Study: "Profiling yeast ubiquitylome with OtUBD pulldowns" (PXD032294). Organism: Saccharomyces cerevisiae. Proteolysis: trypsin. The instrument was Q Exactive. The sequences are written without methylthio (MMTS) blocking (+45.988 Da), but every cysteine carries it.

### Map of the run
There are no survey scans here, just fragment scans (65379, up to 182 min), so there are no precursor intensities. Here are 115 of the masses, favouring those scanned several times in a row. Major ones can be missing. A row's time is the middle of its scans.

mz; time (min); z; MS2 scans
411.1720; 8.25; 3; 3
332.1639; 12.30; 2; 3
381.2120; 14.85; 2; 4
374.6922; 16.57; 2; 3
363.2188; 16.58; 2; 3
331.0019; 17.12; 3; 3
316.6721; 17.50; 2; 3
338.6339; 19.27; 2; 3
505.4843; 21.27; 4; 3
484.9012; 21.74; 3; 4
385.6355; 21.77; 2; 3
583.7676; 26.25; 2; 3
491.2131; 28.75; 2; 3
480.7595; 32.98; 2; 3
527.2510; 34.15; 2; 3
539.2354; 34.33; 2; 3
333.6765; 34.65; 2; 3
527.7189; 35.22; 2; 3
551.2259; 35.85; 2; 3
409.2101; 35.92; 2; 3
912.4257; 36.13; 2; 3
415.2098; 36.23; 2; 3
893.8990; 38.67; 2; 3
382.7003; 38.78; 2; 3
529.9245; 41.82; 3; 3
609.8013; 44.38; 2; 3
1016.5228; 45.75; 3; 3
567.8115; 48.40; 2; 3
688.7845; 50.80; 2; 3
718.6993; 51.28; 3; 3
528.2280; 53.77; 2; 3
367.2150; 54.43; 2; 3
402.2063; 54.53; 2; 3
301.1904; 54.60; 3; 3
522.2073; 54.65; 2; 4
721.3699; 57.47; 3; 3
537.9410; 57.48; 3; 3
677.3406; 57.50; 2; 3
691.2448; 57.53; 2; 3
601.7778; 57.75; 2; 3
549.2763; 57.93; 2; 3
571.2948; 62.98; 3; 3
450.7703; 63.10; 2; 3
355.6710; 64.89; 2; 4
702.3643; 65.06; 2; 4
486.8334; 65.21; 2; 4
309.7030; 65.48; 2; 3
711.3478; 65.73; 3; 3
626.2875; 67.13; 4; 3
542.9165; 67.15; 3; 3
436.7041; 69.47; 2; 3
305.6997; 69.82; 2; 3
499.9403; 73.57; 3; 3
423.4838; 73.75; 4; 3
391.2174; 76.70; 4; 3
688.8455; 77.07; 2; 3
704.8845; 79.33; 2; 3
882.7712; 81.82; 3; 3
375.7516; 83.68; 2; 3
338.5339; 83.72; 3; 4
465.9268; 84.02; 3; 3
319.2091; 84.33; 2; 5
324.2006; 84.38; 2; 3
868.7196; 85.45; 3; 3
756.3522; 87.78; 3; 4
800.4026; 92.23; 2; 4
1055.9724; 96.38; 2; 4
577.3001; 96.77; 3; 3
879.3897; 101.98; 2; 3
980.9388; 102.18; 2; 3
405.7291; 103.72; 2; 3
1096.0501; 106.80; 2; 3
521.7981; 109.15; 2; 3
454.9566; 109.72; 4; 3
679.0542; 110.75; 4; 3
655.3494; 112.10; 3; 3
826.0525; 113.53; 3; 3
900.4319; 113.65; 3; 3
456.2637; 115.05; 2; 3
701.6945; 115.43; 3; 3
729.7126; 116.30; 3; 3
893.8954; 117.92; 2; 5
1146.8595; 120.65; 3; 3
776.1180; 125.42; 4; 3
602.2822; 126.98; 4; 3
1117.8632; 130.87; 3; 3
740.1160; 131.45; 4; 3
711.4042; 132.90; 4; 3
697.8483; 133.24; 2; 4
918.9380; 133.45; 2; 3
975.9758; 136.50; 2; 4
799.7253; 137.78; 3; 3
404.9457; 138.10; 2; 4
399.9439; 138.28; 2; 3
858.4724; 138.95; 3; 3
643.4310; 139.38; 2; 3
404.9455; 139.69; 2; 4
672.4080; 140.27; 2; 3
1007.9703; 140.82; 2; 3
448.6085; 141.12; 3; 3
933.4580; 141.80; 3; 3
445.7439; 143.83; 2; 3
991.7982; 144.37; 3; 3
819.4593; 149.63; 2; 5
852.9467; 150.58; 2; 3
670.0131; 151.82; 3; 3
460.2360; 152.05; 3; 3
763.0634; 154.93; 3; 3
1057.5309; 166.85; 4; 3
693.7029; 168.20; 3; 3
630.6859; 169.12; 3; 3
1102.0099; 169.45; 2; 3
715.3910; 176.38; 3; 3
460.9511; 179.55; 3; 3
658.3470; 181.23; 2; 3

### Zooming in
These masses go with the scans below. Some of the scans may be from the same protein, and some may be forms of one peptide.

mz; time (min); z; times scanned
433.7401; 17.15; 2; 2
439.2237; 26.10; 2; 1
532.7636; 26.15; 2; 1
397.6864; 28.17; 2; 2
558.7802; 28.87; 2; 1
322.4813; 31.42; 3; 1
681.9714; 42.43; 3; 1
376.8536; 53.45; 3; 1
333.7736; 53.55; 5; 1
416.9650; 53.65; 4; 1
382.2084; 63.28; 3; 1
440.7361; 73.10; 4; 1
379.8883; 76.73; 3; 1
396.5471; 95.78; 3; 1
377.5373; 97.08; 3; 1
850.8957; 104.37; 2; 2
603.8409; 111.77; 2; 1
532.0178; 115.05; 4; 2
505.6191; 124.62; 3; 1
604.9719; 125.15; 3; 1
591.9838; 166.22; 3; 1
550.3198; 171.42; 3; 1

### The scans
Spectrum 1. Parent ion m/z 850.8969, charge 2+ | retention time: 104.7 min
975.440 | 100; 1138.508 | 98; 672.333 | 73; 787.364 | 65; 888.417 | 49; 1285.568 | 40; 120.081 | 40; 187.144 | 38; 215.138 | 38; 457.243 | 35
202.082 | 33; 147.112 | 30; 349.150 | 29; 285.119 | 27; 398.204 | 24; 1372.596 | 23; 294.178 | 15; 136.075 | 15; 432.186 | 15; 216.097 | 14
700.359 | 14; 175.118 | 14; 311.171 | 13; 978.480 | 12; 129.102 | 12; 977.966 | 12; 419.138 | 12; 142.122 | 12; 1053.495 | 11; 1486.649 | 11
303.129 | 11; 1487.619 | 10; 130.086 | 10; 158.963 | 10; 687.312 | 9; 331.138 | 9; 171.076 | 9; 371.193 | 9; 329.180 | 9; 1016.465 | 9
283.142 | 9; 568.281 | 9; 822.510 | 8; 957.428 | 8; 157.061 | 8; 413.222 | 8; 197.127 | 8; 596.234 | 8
Peak identities: Imm-F at 120.08 | y1-H2O at 129.10 | y1-NH3 at 130.09 | Imm-Y at 136.08 | y1 at 147.11 | a2 at 187.14 | b2-H2O at 197.13 | int. NS at 202.08 | b2 at 215.14 | int. TN at 216.10 | int. TNS-H2O at 285.12 | y2 at 294.18 | int. TNS at 303.13 | b3-H2O at 311.17 | b3 at 329.18 | int. NSF-H2O at 331.14 | int. NSF at 349.15 | b4-H2O at 398.20 | y3 at 457.24 | y4-NH3 at 568.28 | y5 at 672.33 | y6 at 787.36 | y7 at 888.42 | y8-H2O at 957.43 | y8 at 975.44 | y9 at 1138.51 | y10 at 1285.57 | y11 at 1372.60 | y12 at 1486.65
Best hit: ITNSFYSTN[Deamidated]SQYFK (0.98)
Protein: 26S proteasome regulatory subunit RPN9 (RPN9, Q04062)

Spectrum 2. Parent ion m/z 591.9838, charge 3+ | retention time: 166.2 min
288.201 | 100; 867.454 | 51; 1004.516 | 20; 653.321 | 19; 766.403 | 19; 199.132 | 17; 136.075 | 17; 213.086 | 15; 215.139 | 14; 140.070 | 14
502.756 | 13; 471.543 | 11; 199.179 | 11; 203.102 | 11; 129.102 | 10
Peak identities: Imm-Y at 136.08 | a2 at 203.10 | b2-H2O at 213.09 | int. TL at 215.14 | y2 at 288.20 | y8++ at 502.76 | y5 at 653.32 | y6 at 766.40 | y7 at 867.45 | y8 at 1004.52
Best hit: ETLLELAHTLYSDLR (0.90)
Protein: tRNA (adenine(58)-N(1))-methyltransferase non-catalytic subunit TRM6 (GCD10, P41814)

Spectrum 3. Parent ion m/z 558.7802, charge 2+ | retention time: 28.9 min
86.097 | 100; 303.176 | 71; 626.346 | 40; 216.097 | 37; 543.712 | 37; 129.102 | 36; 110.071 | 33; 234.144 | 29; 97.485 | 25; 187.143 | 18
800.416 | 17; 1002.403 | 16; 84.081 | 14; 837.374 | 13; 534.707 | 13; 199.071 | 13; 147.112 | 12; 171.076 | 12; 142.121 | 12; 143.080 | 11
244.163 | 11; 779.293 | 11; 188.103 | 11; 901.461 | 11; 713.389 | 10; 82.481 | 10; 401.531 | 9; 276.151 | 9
Peak identities: Imm-K-NH3 at 84.08 | y1-H2O at 129.10 | y1 at 147.11 | a2 at 188.10 | b2-NH3 at 199.07 | b2 at 216.10 | y2 at 244.16 | y6 at 626.35 | y7 at 713.39 | y8 at 800.42 | y9 at 901.46
Best hit: NTTSSPPTSPK (0.99)
Protein: Guanine nucleotide-binding protein subunit beta 1 (GPB1, Q08886)

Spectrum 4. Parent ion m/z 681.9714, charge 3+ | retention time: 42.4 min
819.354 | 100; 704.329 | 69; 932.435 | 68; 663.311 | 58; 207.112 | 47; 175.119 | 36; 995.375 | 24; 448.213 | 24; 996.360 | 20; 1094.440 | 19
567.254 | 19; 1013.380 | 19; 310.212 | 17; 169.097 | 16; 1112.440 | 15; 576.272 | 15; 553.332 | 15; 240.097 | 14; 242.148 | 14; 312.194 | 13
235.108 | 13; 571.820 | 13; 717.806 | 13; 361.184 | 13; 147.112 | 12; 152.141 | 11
Peak identities: y1 at 175.12 | y3 at 361.18 | y4 at 448.21 | y5 at 576.27 | y6 at 704.33 | y7 at 819.35 | y8 at 932.44 | b9-H2O at 995.38 | b9-NH3 at 996.36 | b9 at 1013.38 | b10-H2O at 1094.44 | b10 at 1112.44
Best hit: TTDNHQNDSVLDQQSGER (0.90)
Protein: Vacuolar protein sorting-associated protein 41 (VPS41, P38959)

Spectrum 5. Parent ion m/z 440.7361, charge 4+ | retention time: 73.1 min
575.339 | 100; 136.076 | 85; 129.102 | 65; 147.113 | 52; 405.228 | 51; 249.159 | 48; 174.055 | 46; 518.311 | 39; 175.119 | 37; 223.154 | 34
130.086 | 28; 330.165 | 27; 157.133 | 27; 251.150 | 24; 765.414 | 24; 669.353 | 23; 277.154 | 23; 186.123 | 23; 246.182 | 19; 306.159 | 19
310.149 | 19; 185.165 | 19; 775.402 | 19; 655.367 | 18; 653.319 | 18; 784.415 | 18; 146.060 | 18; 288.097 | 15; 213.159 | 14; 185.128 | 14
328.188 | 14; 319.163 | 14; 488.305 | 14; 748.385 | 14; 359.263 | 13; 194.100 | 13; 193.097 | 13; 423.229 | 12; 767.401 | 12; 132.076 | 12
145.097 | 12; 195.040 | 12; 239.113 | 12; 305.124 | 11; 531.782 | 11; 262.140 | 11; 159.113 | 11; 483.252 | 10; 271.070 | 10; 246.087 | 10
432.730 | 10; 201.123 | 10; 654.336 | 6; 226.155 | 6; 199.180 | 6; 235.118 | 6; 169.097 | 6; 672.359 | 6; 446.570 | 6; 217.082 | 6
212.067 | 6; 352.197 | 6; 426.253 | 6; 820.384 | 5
Peak identities: a2 at 145.10 | y1 at 175.12 | y4-NH3++ at 251.15 | y6+++ at 262.14 | y2 at 306.16 | b3 at 310.15 | y5++ at 328.19 | int. THL at 352.20 | y3 at 405.23 | b4 at 423.23 | y11+++ at 446.57 | y4 at 518.31 | y5 at 655.37 | y11++ at 669.35 | y6 at 784.42
Best hit: ATHLPKDNVEHLVMR (0.99)
Protein: 26S proteasome regulatory subunit RPN9 (RPN9, Q04062)

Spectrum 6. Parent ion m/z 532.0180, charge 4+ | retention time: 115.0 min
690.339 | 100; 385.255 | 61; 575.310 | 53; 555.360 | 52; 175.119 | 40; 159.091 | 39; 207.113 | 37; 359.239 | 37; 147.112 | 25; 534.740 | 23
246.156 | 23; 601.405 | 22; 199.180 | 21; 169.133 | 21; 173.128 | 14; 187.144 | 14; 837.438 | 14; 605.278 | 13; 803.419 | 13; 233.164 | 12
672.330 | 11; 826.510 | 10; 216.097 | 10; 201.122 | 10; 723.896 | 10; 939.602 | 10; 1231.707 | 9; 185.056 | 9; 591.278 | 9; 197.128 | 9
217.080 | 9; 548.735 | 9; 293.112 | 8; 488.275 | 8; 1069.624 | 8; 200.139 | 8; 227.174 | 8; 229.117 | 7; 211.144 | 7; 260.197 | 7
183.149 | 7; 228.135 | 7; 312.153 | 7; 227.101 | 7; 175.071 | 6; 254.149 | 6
Peak identities: y1 at 175.12 | y2 at 246.16 | y3 at 359.24 | y4 at 488.28 | b11++ at 548.74 | y5 at 575.31 | b12++ at 605.28 | y6-H2O at 672.33 | y6 at 690.34 | y7 at 803.42
Best hit: NDGSKDHGDGILLIDSEIAR (0.90)
Protein: 26S proteasome regulatory subunit RPN9 (RPN9, Q04062) (or a close relative)

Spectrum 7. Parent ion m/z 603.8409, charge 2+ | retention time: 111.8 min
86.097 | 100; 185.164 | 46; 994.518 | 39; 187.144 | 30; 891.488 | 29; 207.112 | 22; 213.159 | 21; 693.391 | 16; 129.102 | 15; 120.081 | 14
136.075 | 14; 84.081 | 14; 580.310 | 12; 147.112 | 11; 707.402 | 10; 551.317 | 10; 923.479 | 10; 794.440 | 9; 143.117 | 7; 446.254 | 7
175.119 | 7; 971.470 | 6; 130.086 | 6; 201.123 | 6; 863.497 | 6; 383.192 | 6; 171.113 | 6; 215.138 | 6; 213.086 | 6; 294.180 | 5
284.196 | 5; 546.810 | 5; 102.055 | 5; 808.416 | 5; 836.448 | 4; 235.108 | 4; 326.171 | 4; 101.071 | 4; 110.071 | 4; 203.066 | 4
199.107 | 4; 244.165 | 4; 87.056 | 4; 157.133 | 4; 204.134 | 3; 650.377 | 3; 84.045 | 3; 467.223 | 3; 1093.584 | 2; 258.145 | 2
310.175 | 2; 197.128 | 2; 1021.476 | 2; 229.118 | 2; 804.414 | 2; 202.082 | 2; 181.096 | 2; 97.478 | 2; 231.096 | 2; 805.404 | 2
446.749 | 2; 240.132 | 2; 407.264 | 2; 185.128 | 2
Peak identities: Imm-E-H2O at 84.05 | Imm-K-NH3 at 84.08 | Imm-L/I at 86.10 | Imm-E at 102.06 | Imm-F at 120.08 | y1-H2O at 129.10 | y1-NH3 at 130.09 | int. VA-CO at 143.12 | y1 at 147.11 | int. VA at 171.11 | a2 at 185.16 | int. SL at 201.12 | b2 at 213.16 | int. VAS-H2O at 240.13 | int. VAS at 258.15 | b3 at 284.20 | y2 at 294.18 | y3 at 407.26 | y5 at 551.32 | y7 at 707.40 | y8 at 836.45 | y9 at 923.48 | y10 at 994.52 | y11 at 1093.58
Best hit: IVASEGVGSLFK (0.99)
Protein: ADP,ATP carrier protein 3 (AAC3, P18238)
Probable second peptide in the scan: SDIPTILYER/2 at m/z 603.82, with y1 at 175.12 | b2 at 203.07 | y3 at 467.22 | y4 at 580.31 | y5 at 693.39 | y6 at 794.44 | y7 at 891.49

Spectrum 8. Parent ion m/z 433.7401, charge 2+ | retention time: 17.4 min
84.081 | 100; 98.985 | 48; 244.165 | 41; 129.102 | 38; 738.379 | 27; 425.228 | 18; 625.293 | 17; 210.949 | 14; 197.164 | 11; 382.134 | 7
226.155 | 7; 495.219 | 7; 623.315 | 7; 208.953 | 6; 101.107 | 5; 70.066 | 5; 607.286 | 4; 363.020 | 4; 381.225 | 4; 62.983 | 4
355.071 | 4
Peak identities: Imm-P at 70.07 | Imm-K-NH3 at 84.08 | a1 at 101.11 | y1-H2O at 129.10 | y2-H2O at 226.16 | y2 at 244.17 | y3 at 381.23 | int. EDH at 382.13 | precursor-NH3++ at 425.23 | int. LEDH at 495.22 | y5-H2O at 607.29 | b5 at 623.32 | y5 at 625.29 | y6 at 738.38
Best hit: KLEDHPK (0.99)
Protein: Elongation factor 1-alpha (TEF1, P02994)

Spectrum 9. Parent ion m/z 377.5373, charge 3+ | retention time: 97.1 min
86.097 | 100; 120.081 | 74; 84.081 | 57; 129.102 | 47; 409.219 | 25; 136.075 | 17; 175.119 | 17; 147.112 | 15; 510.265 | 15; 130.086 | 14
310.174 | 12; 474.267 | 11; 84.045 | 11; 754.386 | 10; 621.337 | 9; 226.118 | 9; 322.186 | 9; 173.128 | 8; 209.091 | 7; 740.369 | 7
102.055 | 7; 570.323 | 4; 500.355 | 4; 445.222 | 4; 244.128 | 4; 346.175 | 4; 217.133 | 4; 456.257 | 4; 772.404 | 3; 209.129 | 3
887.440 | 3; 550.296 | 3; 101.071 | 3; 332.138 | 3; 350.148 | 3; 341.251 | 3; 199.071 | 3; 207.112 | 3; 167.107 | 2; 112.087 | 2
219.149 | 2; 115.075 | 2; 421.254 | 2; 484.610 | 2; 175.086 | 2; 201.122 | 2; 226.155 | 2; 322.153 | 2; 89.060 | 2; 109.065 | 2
Peak identities: Imm-K-NH3 at 84.08 | Imm-R-NH3 at 112.09 | Imm-F at 120.08 | y1 at 175.12 | b2-NH3 at 209.13 | b2 at 226.16 | y2 at 322.19 | int. PFT at 346.18 | y3 at 409.22 | b4-H2O at 456.26 | b4 at 474.27 | y4 at 510.27 | b5 at 621.34 | y6-H2O at 740.37 | y7-H2O at 887.44
Best hit: KPFTFTSFR (0.99)
Protein: Guanine nucleotide-binding protein subunit beta 1 (GPB1, Q08886)

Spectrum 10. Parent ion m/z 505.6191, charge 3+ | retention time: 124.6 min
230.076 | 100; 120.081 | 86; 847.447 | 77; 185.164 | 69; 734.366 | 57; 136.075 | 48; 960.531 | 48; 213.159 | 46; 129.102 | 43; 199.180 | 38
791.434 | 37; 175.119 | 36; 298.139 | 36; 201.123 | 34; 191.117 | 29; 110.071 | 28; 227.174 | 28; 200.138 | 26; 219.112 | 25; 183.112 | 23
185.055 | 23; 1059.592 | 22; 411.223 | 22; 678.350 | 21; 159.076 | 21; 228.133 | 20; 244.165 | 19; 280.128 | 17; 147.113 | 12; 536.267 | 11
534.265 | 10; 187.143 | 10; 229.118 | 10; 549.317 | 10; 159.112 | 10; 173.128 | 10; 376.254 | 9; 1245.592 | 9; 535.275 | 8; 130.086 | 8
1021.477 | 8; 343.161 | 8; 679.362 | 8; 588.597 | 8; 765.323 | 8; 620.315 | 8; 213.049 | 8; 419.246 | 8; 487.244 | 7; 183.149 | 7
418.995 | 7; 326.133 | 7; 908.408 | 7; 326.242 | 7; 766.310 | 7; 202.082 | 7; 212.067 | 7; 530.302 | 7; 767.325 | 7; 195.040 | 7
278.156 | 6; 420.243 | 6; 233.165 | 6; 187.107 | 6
Peak identities: y1-H2O at 129.10 | y1-NH3 at 130.09 | y1 at 147.11 | a2 at 202.08 | b2-H2O at 212.07 | b2-NH3 at 213.05 | b2 at 230.08 | b3-NH3 at 326.13 | int. ILV at 326.24 | b3 at 343.16 | y3 at 376.25 | y9++ at 530.30 | y5 at 620.32 | y6 at 734.37 | y7 at 847.45 | y8 at 960.53 | y9 at 1059.59
Best hit: DNILVIINDETKK (0.99)
Protein: Vacuolar protein sorting-associated protein 41 (VPS41, P38959)

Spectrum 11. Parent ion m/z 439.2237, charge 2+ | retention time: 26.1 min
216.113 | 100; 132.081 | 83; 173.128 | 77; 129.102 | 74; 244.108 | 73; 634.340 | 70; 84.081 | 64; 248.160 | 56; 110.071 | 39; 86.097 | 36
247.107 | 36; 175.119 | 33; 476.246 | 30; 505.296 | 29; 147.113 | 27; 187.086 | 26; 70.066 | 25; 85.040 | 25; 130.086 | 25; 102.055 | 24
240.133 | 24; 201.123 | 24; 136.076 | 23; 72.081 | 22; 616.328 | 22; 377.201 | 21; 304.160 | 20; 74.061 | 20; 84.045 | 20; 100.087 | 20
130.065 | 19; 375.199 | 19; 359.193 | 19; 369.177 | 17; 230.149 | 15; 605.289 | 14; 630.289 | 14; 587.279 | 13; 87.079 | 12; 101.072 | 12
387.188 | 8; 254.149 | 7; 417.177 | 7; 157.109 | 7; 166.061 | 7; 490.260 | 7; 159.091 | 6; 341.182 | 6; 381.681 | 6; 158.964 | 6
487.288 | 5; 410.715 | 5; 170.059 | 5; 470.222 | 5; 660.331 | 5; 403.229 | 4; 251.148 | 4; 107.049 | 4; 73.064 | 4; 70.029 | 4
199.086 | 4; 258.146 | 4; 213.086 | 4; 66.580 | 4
Peak identities: Imm-T at 74.06 | Imm-E-H2O at 84.05 | Imm-K-NH3 at 84.08 | Imm-E at 102.06 | y1-H2O at 129.10 | y1-NH3 at 130.09 | y1 at 147.11 | Imm-W at 159.09 | a2 at 216.11 | y2-H2O at 230.15 | b2 at 244.11 | y2 at 248.16 | y3-H2O at 359.19 | int. EKE-H2O at 369.18 | y3 at 377.20 | int. EKE at 387.19 | y6++ at 410.72 | y4-H2O at 487.29 | y4 at 505.30 | y5-H2O at 616.33 | b5 at 630.29 | y5 at 634.34
Best hit: GWEKETK (0.99)
Protein: Elongation factor 1-alpha (TEF1, P02994)

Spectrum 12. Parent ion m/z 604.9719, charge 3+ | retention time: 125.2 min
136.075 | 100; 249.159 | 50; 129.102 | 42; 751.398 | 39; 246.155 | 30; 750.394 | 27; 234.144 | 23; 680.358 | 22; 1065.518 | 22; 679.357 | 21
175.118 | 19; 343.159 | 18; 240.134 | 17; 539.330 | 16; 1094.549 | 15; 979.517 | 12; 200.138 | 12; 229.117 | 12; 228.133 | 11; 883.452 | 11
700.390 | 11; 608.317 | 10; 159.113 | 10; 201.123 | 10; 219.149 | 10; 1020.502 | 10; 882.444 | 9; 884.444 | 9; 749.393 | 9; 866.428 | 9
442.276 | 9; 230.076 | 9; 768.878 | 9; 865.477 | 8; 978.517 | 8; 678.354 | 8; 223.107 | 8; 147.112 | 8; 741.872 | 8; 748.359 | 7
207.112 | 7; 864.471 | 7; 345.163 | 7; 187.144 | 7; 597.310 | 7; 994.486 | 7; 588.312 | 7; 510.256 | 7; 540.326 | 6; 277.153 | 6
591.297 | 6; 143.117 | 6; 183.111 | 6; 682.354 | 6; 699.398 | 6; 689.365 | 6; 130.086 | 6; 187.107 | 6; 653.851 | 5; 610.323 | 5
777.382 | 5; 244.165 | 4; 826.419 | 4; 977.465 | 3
Peak identities: y1-H2O at 129.10 | y1-NH3 at 130.09 | Imm-Y at 136.08 | y1 at 147.11 | y2 at 234.14 | a2 at 249.16 | b2 at 277.15 | y5 at 591.30 | y10++ at 597.31 | y11++ at 653.85 | y13++ at 768.88 | y7 at 866.43 | y8 at 994.49 | y9 at 1065.52 | b9 at 1094.55
Best hit: YLDDLKAQFQELDSK (0.99)
Protein: 26S proteasome regulatory subunit RPN9 (RPN9, Q04062)

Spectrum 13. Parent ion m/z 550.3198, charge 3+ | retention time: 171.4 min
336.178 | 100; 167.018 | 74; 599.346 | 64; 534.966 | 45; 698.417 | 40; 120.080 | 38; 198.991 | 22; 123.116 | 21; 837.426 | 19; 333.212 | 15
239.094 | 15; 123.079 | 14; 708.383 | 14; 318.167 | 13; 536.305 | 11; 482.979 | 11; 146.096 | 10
Peak identities: Imm-F at 120.08 | y3 at 333.21 | b5 at 599.35 | b6 at 698.42 | y6 at 708.38 | y7 at 837.43
Best hit: RSILEVLEDFISVK with an M+1 precursor (0.90)
Protein: NADPH-dependent diflavin oxidoreductase 1 (TAH18, Q12181)

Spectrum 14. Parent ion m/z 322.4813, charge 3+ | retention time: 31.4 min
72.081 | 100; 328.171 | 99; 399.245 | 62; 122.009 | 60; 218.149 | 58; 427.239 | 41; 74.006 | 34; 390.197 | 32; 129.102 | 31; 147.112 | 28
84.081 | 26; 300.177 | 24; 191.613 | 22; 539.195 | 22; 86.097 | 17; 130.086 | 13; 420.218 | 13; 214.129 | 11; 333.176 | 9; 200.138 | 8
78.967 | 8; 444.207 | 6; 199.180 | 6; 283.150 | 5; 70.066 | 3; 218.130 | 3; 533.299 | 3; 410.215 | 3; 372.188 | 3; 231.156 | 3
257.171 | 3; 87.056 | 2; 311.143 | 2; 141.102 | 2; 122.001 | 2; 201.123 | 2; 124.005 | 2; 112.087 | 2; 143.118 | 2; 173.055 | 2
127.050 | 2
Peak identities: Imm-V at 72.08 | Imm-K-NH3 at 84.08 | Imm-N at 87.06 | Imm-R-NH3 at 112.09 | y1-H2O at 129.10 | y1-NH3 at 130.09 | y1 at 147.11 | int. GD at 173.06 | y2-H2O at 200.14 | y2-NH3 at 201.12 | b2 at 214.13 | y2 at 218.15 | a3 at 300.18 | b3-NH3 at 311.14 | b3 at 328.17 | y3 at 333.18 | y4-H2O at 372.19 | y4 at 390.20 | a4 at 399.25 | b4-NH3 at 410.22 | b4 at 427.24 | y5 at 539.20
Best hit: RGNVCGDAK (0.99)
Protein: Elongation factor 1-alpha (TEF1, P02994)

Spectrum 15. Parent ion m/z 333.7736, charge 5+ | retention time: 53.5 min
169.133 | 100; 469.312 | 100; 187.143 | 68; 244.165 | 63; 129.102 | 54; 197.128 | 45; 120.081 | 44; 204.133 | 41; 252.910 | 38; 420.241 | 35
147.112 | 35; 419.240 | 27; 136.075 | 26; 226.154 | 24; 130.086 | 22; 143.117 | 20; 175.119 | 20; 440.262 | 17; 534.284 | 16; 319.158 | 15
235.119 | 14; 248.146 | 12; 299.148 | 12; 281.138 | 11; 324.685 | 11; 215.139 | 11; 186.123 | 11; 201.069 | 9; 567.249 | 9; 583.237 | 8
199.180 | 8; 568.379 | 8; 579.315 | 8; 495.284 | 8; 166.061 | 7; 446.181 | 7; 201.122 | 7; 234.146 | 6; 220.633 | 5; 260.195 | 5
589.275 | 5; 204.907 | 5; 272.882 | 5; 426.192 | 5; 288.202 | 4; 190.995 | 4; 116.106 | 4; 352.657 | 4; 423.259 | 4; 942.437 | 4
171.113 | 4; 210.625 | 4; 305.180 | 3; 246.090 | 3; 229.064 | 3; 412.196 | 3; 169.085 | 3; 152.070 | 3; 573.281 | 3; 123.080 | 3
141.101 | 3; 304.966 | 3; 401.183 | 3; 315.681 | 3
Peak identities: Imm-F at 120.08 | y1-H2O at 129.10 | y1-NH3 at 130.09 | y1 at 147.11 | y2-H2O at 186.12 | y2 at 204.13 | y3 at 319.16 | y10++ at 573.28 | y5 at 579.32
Best hit: ATLPHGKEDHFIDGK (0.90)
Protein: Vacuolar calcium ion transporter (VCX1, Q99385)

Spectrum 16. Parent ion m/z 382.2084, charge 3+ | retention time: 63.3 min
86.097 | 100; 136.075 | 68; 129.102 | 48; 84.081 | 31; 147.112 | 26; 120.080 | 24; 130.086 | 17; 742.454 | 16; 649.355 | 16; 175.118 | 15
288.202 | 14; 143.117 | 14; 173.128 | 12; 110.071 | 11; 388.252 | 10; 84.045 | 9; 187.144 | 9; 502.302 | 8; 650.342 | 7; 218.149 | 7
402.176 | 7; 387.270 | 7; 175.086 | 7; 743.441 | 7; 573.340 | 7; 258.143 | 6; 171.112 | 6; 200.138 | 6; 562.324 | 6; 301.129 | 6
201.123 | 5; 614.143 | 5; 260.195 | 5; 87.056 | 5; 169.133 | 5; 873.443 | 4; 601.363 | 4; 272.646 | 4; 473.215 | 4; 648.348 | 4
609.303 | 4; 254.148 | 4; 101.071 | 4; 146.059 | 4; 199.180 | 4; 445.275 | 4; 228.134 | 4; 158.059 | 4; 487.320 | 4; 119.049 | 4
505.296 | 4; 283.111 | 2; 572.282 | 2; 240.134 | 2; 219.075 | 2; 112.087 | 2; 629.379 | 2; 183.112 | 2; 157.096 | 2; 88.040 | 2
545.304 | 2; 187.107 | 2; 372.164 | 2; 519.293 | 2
Peak identities: Imm-L/I at 86.10 | Imm-D at 88.04 | Imm-H at 110.07 | Imm-R-NH3 at 112.09 | Imm-Y at 136.08 | y1 at 175.12 | y2 at 288.20 | int. YHA at 372.16 | y3 at 387.27 | b3 at 402.18 | b4 at 473.22 | y4 at 502.30 | b5 at 572.28 | y5 at 573.34 | y7 at 743.44
Best hit: TYHAVADVIR (0.99)
Protein: Dolichyl-diphosphooligosaccharide--protein glycosyltransferase subunit OST6 (OST6, Q03723)

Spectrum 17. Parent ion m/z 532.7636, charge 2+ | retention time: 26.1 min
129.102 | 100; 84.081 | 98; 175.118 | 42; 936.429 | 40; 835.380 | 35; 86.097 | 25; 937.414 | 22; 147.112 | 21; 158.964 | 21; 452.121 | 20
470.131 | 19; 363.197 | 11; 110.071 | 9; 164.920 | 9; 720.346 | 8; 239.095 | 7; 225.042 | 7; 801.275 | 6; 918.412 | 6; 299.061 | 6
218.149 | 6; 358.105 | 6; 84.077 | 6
Peak identities: Imm-K-NH3 at 84.08 | Imm-L/I at 86.10 | y1 at 175.12 | y3 at 363.20 | y6 at 720.35 | y7 at 835.38 | y8-H2O at 918.41 | y8 at 936.43
Best hit: KTDIEDTSR (0.99)
Protein: Nitrogen permease regulator 3 (NPR3, P38742)

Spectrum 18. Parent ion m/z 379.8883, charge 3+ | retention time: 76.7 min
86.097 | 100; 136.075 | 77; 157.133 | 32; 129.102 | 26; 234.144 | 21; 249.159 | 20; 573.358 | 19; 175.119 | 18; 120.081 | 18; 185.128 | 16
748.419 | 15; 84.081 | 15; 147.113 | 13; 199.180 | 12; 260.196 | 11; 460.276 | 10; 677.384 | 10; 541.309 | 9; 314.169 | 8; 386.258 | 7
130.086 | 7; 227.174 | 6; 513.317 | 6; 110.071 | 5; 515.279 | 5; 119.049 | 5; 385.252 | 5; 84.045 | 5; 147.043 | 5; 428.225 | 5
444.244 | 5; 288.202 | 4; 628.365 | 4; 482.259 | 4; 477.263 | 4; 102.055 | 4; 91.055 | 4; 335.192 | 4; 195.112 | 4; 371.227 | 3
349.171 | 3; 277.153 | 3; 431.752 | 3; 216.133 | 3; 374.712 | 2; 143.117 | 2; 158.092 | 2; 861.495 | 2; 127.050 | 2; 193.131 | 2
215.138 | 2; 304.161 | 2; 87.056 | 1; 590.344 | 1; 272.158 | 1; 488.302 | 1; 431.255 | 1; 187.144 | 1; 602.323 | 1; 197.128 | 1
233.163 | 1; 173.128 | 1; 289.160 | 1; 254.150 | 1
Peak identities: Imm-K-NH3 at 84.08 | Imm-L/I at 86.10 | y1-H2O at 129.10 | y1-NH3 at 130.09 | Imm-Y at 136.08 | y1 at 147.11 | int. LA-CO at 157.13 | int. LA at 185.13 | int. LL-CO at 199.18 | y2-H2O at 216.13 | int. LL at 227.17 | y2 at 234.14 | a2 at 249.16 | int. LAS-H2O at 254.15 | int. LAS at 272.16 | b2 at 277.15 | y3 at 349.17 | y7++ at 374.71 | y8++ at 431.26 | b8-NH3++ at 444.24 | y4 at 477.26 | y5 at 590.34 | y6 at 677.38 | y7 at 748.42 | y8 at 861.50
Best hit: YLLASLKDSK (0.99)
Protein: 26S proteasome regulatory subunit RPN9 (RPN9, Q04062)

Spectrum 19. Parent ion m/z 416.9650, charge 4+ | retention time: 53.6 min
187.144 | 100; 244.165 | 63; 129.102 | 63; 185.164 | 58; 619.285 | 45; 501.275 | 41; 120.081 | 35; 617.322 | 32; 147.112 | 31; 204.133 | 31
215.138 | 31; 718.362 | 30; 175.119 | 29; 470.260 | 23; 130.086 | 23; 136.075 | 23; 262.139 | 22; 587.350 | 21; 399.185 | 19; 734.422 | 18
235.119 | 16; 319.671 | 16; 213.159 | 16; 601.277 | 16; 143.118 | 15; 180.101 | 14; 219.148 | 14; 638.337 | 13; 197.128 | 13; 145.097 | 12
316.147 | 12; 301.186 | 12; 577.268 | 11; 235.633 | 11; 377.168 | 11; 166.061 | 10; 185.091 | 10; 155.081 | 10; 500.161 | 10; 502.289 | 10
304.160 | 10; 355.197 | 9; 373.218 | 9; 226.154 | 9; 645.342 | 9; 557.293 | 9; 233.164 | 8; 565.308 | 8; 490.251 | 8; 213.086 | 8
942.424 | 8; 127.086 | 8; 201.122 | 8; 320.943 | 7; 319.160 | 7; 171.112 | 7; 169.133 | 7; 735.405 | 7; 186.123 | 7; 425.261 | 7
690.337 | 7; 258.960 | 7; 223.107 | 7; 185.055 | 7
The same neutral mass as scan 15, in a different charge state and at about the same time. Shared peaks include scan 15's y1, y2 and y3.
Peak identities: Imm-F at 120.08 | y1-H2O at 129.10 | y1-NH3 at 130.09 | a2 at 145.10 | y1 at 147.11 | b2-H2O at 155.08 | y2-H2O at 186.12 | y2 at 204.13 | y3 at 319.16 | y12++ at 690.34 | y8-H2O at 942.42
Best hit: ATLPHGKEDHFIDGK (0.90)
Protein: Vacuolar calcium ion transporter (VCX1, Q99385)

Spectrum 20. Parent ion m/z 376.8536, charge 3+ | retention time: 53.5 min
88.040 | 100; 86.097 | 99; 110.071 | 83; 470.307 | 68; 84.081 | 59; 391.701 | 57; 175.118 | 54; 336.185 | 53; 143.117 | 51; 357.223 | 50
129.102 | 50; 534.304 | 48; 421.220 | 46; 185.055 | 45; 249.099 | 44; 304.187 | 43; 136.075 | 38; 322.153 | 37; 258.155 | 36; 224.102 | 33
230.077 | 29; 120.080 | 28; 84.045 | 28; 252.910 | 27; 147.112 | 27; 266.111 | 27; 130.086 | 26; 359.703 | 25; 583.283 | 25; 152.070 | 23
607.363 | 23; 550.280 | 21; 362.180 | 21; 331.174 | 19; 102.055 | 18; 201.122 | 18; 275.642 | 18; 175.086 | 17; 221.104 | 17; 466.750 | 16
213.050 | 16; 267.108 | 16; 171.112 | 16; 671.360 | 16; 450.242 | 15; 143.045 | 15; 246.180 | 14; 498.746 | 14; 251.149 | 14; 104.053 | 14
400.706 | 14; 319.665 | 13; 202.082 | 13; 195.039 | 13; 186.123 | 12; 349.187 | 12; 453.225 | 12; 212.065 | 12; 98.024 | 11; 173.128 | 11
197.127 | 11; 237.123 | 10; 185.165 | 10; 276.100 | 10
Peak identities: Imm-E-H2O at 84.05 | Imm-L/I at 86.10 | a1 at 88.04 | Imm-E at 102.06 | Imm-M at 104.05 | Imm-H at 110.07 | y1 at 175.12 | a2 at 202.08 | b2-H2O at 212.07 | b2-NH3 at 213.05 | b2 at 230.08 | y2-CH4SO at 258.16 | y5-CH4SO++ at 304.19 | y2 at 322.15 | y5++ at 336.19 | y3-CH4SO at 357.22 | y6-H2O++ at 391.70 | y6++ at 400.71 | y3 at 421.22 | y7++ at 450.24 | y4-CH4SO at 470.31 | y8-NH3++ at 498.75 | y4 at 534.30 | y5-CH4SO at 607.36 | y5 at 671.36
Best hit: DNVEHLVM[Oxidation]R (0.99)
Protein: 26S proteasome regulatory subunit RPN9 (RPN9, Q04062)

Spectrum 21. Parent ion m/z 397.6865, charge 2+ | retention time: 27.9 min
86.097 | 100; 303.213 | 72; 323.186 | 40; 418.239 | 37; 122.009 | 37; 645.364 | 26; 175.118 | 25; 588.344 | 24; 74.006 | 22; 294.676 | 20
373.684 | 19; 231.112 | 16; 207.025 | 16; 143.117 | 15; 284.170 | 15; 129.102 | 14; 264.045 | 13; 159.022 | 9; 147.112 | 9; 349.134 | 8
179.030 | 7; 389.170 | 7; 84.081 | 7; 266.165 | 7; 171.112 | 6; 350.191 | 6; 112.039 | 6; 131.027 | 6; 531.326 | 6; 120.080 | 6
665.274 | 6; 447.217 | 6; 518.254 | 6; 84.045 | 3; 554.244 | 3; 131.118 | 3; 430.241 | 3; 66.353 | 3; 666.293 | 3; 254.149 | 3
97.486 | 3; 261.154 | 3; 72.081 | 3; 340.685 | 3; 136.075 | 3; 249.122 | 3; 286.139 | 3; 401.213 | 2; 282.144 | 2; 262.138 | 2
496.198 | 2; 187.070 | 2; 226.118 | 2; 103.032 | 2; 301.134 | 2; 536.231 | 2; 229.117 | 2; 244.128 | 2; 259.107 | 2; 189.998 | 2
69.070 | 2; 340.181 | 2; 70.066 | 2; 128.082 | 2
Peak identities: Imm-K-NH3 at 84.08 | Imm-L/I at 86.10 | a1 at 122.01 | int. GI-CO at 143.12 | int. GI at 171.11 | y1 at 175.12 | a2 at 179.03 | b2 at 207.03 | int. ID at 229.12 | int. DK at 244.13 | b3 at 264.05 | y4++ at 266.17 | int. GID at 286.14 | y5++ at 294.68 | y2 at 303.21 | y6++ at 323.19 | precursor-NH3++ at 389.17 | y3-NH3 at 401.21 | y3 at 418.24 | y4 at 531.33 | y5 at 588.34 | y6 at 645.36
Best hit: CGGIDKR (0.99)
Protein: Elongation factor 1-alpha (TEF1, P02994)

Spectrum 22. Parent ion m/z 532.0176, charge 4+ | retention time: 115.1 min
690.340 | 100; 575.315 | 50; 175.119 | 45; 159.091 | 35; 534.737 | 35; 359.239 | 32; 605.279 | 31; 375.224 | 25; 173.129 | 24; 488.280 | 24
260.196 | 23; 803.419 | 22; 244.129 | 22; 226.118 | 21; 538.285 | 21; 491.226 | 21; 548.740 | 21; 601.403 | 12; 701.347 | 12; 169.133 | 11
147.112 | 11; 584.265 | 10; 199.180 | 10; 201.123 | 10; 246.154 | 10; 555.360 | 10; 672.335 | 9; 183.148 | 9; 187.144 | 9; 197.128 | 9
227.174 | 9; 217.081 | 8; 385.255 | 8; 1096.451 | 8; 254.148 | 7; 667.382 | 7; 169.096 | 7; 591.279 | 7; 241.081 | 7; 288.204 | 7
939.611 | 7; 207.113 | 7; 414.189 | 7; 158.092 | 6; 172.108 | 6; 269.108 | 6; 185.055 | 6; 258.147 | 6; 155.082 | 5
Same precursor as scan 6 and at about the same time. Recurring here: that scan's b12++, y1, y2, y3, y4, y5, y6 and y7.
Peak identities: y1-NH3 at 158.09 | y1 at 175.12 | int. IL-CO at 199.18 | int. SE at 217.08 | int. IL at 227.17 | int. KD at 244.13 | y2 at 246.15 | y3 at 359.24 | y4 at 488.28 | b11++ at 548.74 | y5 at 575.32 | b12++ at 605.28 | y6-H2O at 672.34 | y6 at 690.34 | y7 at 803.42 | b11 at 1096.45
Best hit: NDGSKDHGDGILLIDSEIAR (0.90)
Protein: 26S proteasome regulatory subunit RPN9 (RPN9, Q04062) (or a close relative)

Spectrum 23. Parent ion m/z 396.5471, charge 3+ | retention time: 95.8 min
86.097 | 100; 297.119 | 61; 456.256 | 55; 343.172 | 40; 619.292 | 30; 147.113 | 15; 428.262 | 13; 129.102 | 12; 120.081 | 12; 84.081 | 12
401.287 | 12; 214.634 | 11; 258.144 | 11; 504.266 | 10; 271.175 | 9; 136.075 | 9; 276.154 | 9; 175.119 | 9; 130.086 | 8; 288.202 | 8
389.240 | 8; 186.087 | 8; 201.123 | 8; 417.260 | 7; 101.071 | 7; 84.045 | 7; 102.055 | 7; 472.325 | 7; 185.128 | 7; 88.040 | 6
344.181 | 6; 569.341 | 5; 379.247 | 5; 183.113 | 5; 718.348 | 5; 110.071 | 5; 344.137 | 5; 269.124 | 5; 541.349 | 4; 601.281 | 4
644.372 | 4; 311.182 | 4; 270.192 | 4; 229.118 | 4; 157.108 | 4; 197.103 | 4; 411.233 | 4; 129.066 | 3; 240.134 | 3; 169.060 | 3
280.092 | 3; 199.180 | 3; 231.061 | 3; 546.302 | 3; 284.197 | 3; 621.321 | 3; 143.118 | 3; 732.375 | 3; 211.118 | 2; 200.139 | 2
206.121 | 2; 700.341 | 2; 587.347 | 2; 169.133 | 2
Peak identities: Imm-E-H2O at 84.05 | Imm-K-NH3 at 84.08 | Imm-L/I at 86.10 | Imm-D at 88.04 | Imm-E at 102.06 | y1-H2O at 129.10 | y1-NH3 at 130.09 | y1 at 147.11 | int. DL-CO at 201.12 | b2-NH3 at 211.12 | int. DL at 229.12 | int. DD at 231.06 | y2-H2O at 258.14 | y2 at 276.15 | b3 at 343.17 | y3 at 389.24 | a4 at 428.26 | b4 at 456.26 | y4 at 504.27 | a5 at 541.35 | b5 at 569.34 | y5-H2O at 601.28 | y5 at 619.29 | y6 at 732.38
Best hit: ARDLLDDLEK (0.99)
Protein: 26S proteasome regulatory subunit RPN9 (RPN9, Q04062)

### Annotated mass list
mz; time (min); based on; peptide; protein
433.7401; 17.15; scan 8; KLEDHPK; TEF1
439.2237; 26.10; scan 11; GWEKETK; TEF1
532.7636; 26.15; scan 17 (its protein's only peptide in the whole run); KTDIEDTSR; NPR3 (rests on one peptide)
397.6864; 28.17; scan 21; CGGIDKR; TEF1
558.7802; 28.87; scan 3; NTTSSPPTSPK; GPB1
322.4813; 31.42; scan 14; RGNVCGDAK; TEF1
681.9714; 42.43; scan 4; TTDNHQNDSVLDQQSGER; VPS41
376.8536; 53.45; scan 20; DNVEHLVM[Oxidation]R; RPN9
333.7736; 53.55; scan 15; ATLPHGKEDHFIDGK; VCX1
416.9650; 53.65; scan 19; ATLPHGKEDHFIDGK; VCX1
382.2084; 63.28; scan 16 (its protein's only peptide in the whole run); TYHAVADVIR; OST6 (rests on one peptide)
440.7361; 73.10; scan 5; ATHLPKDNVEHLVMR; RPN9
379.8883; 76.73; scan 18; YLLASLKDSK; RPN9
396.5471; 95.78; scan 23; ARDLLDDLEK; RPN9
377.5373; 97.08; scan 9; KPFTFTSFR; GPB1
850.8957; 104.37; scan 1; ITNSFYSTN[Deamidated]SQYFK; RPN9
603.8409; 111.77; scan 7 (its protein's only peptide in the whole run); IVASEGVGSLFK; AAC3 (rests on one peptide)
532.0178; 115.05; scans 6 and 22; NDGSKDHGDGILLIDSEIAR; RPN9 (or a close relative)
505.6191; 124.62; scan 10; DNILVIINDETKK; VPS41
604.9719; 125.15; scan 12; YLDDLKAQFQELDSK; RPN9
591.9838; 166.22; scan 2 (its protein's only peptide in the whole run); ETLLELAHTLYSDLR; GCD10 (rests on one peptide)
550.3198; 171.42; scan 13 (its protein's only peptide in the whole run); RSILEVLEDFISVK with an M+1 precursor; TAH18 (rests on one peptide)

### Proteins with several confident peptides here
- Scans 1, 5, 6, 12, 18, 20, 22 and 23: 7 peptides of 26S proteasome regulatory subunit RPN9 (RPN9, Q04062). These scans cover residues 81-90, 98-112, 116-135, 146-155, 167-180 and 316-330 of its 393 residues. 1 of the peptides could also come from a close relative.
- Scans 3 and 9: 2 peptides of Guanine nucleotide-binding protein subunit beta 1 (GPB1, Q08886). These scans cover residues 80-88 and 688-698 of its 897 residues.
- Scans 4 and 10: 2 peptides of Vacuolar protein sorting-associated protein 41 (VPS41, P38959). These scans cover residues 2-19 and 948-960 of its 992 residues.
- Scans 8, 11, 14 and 21: 4 peptides of Elongation factor 1-alpha (TEF1, P02994). These scans cover residues 31-37, 211-217, 320-328 and 384-390 of its 458 residues.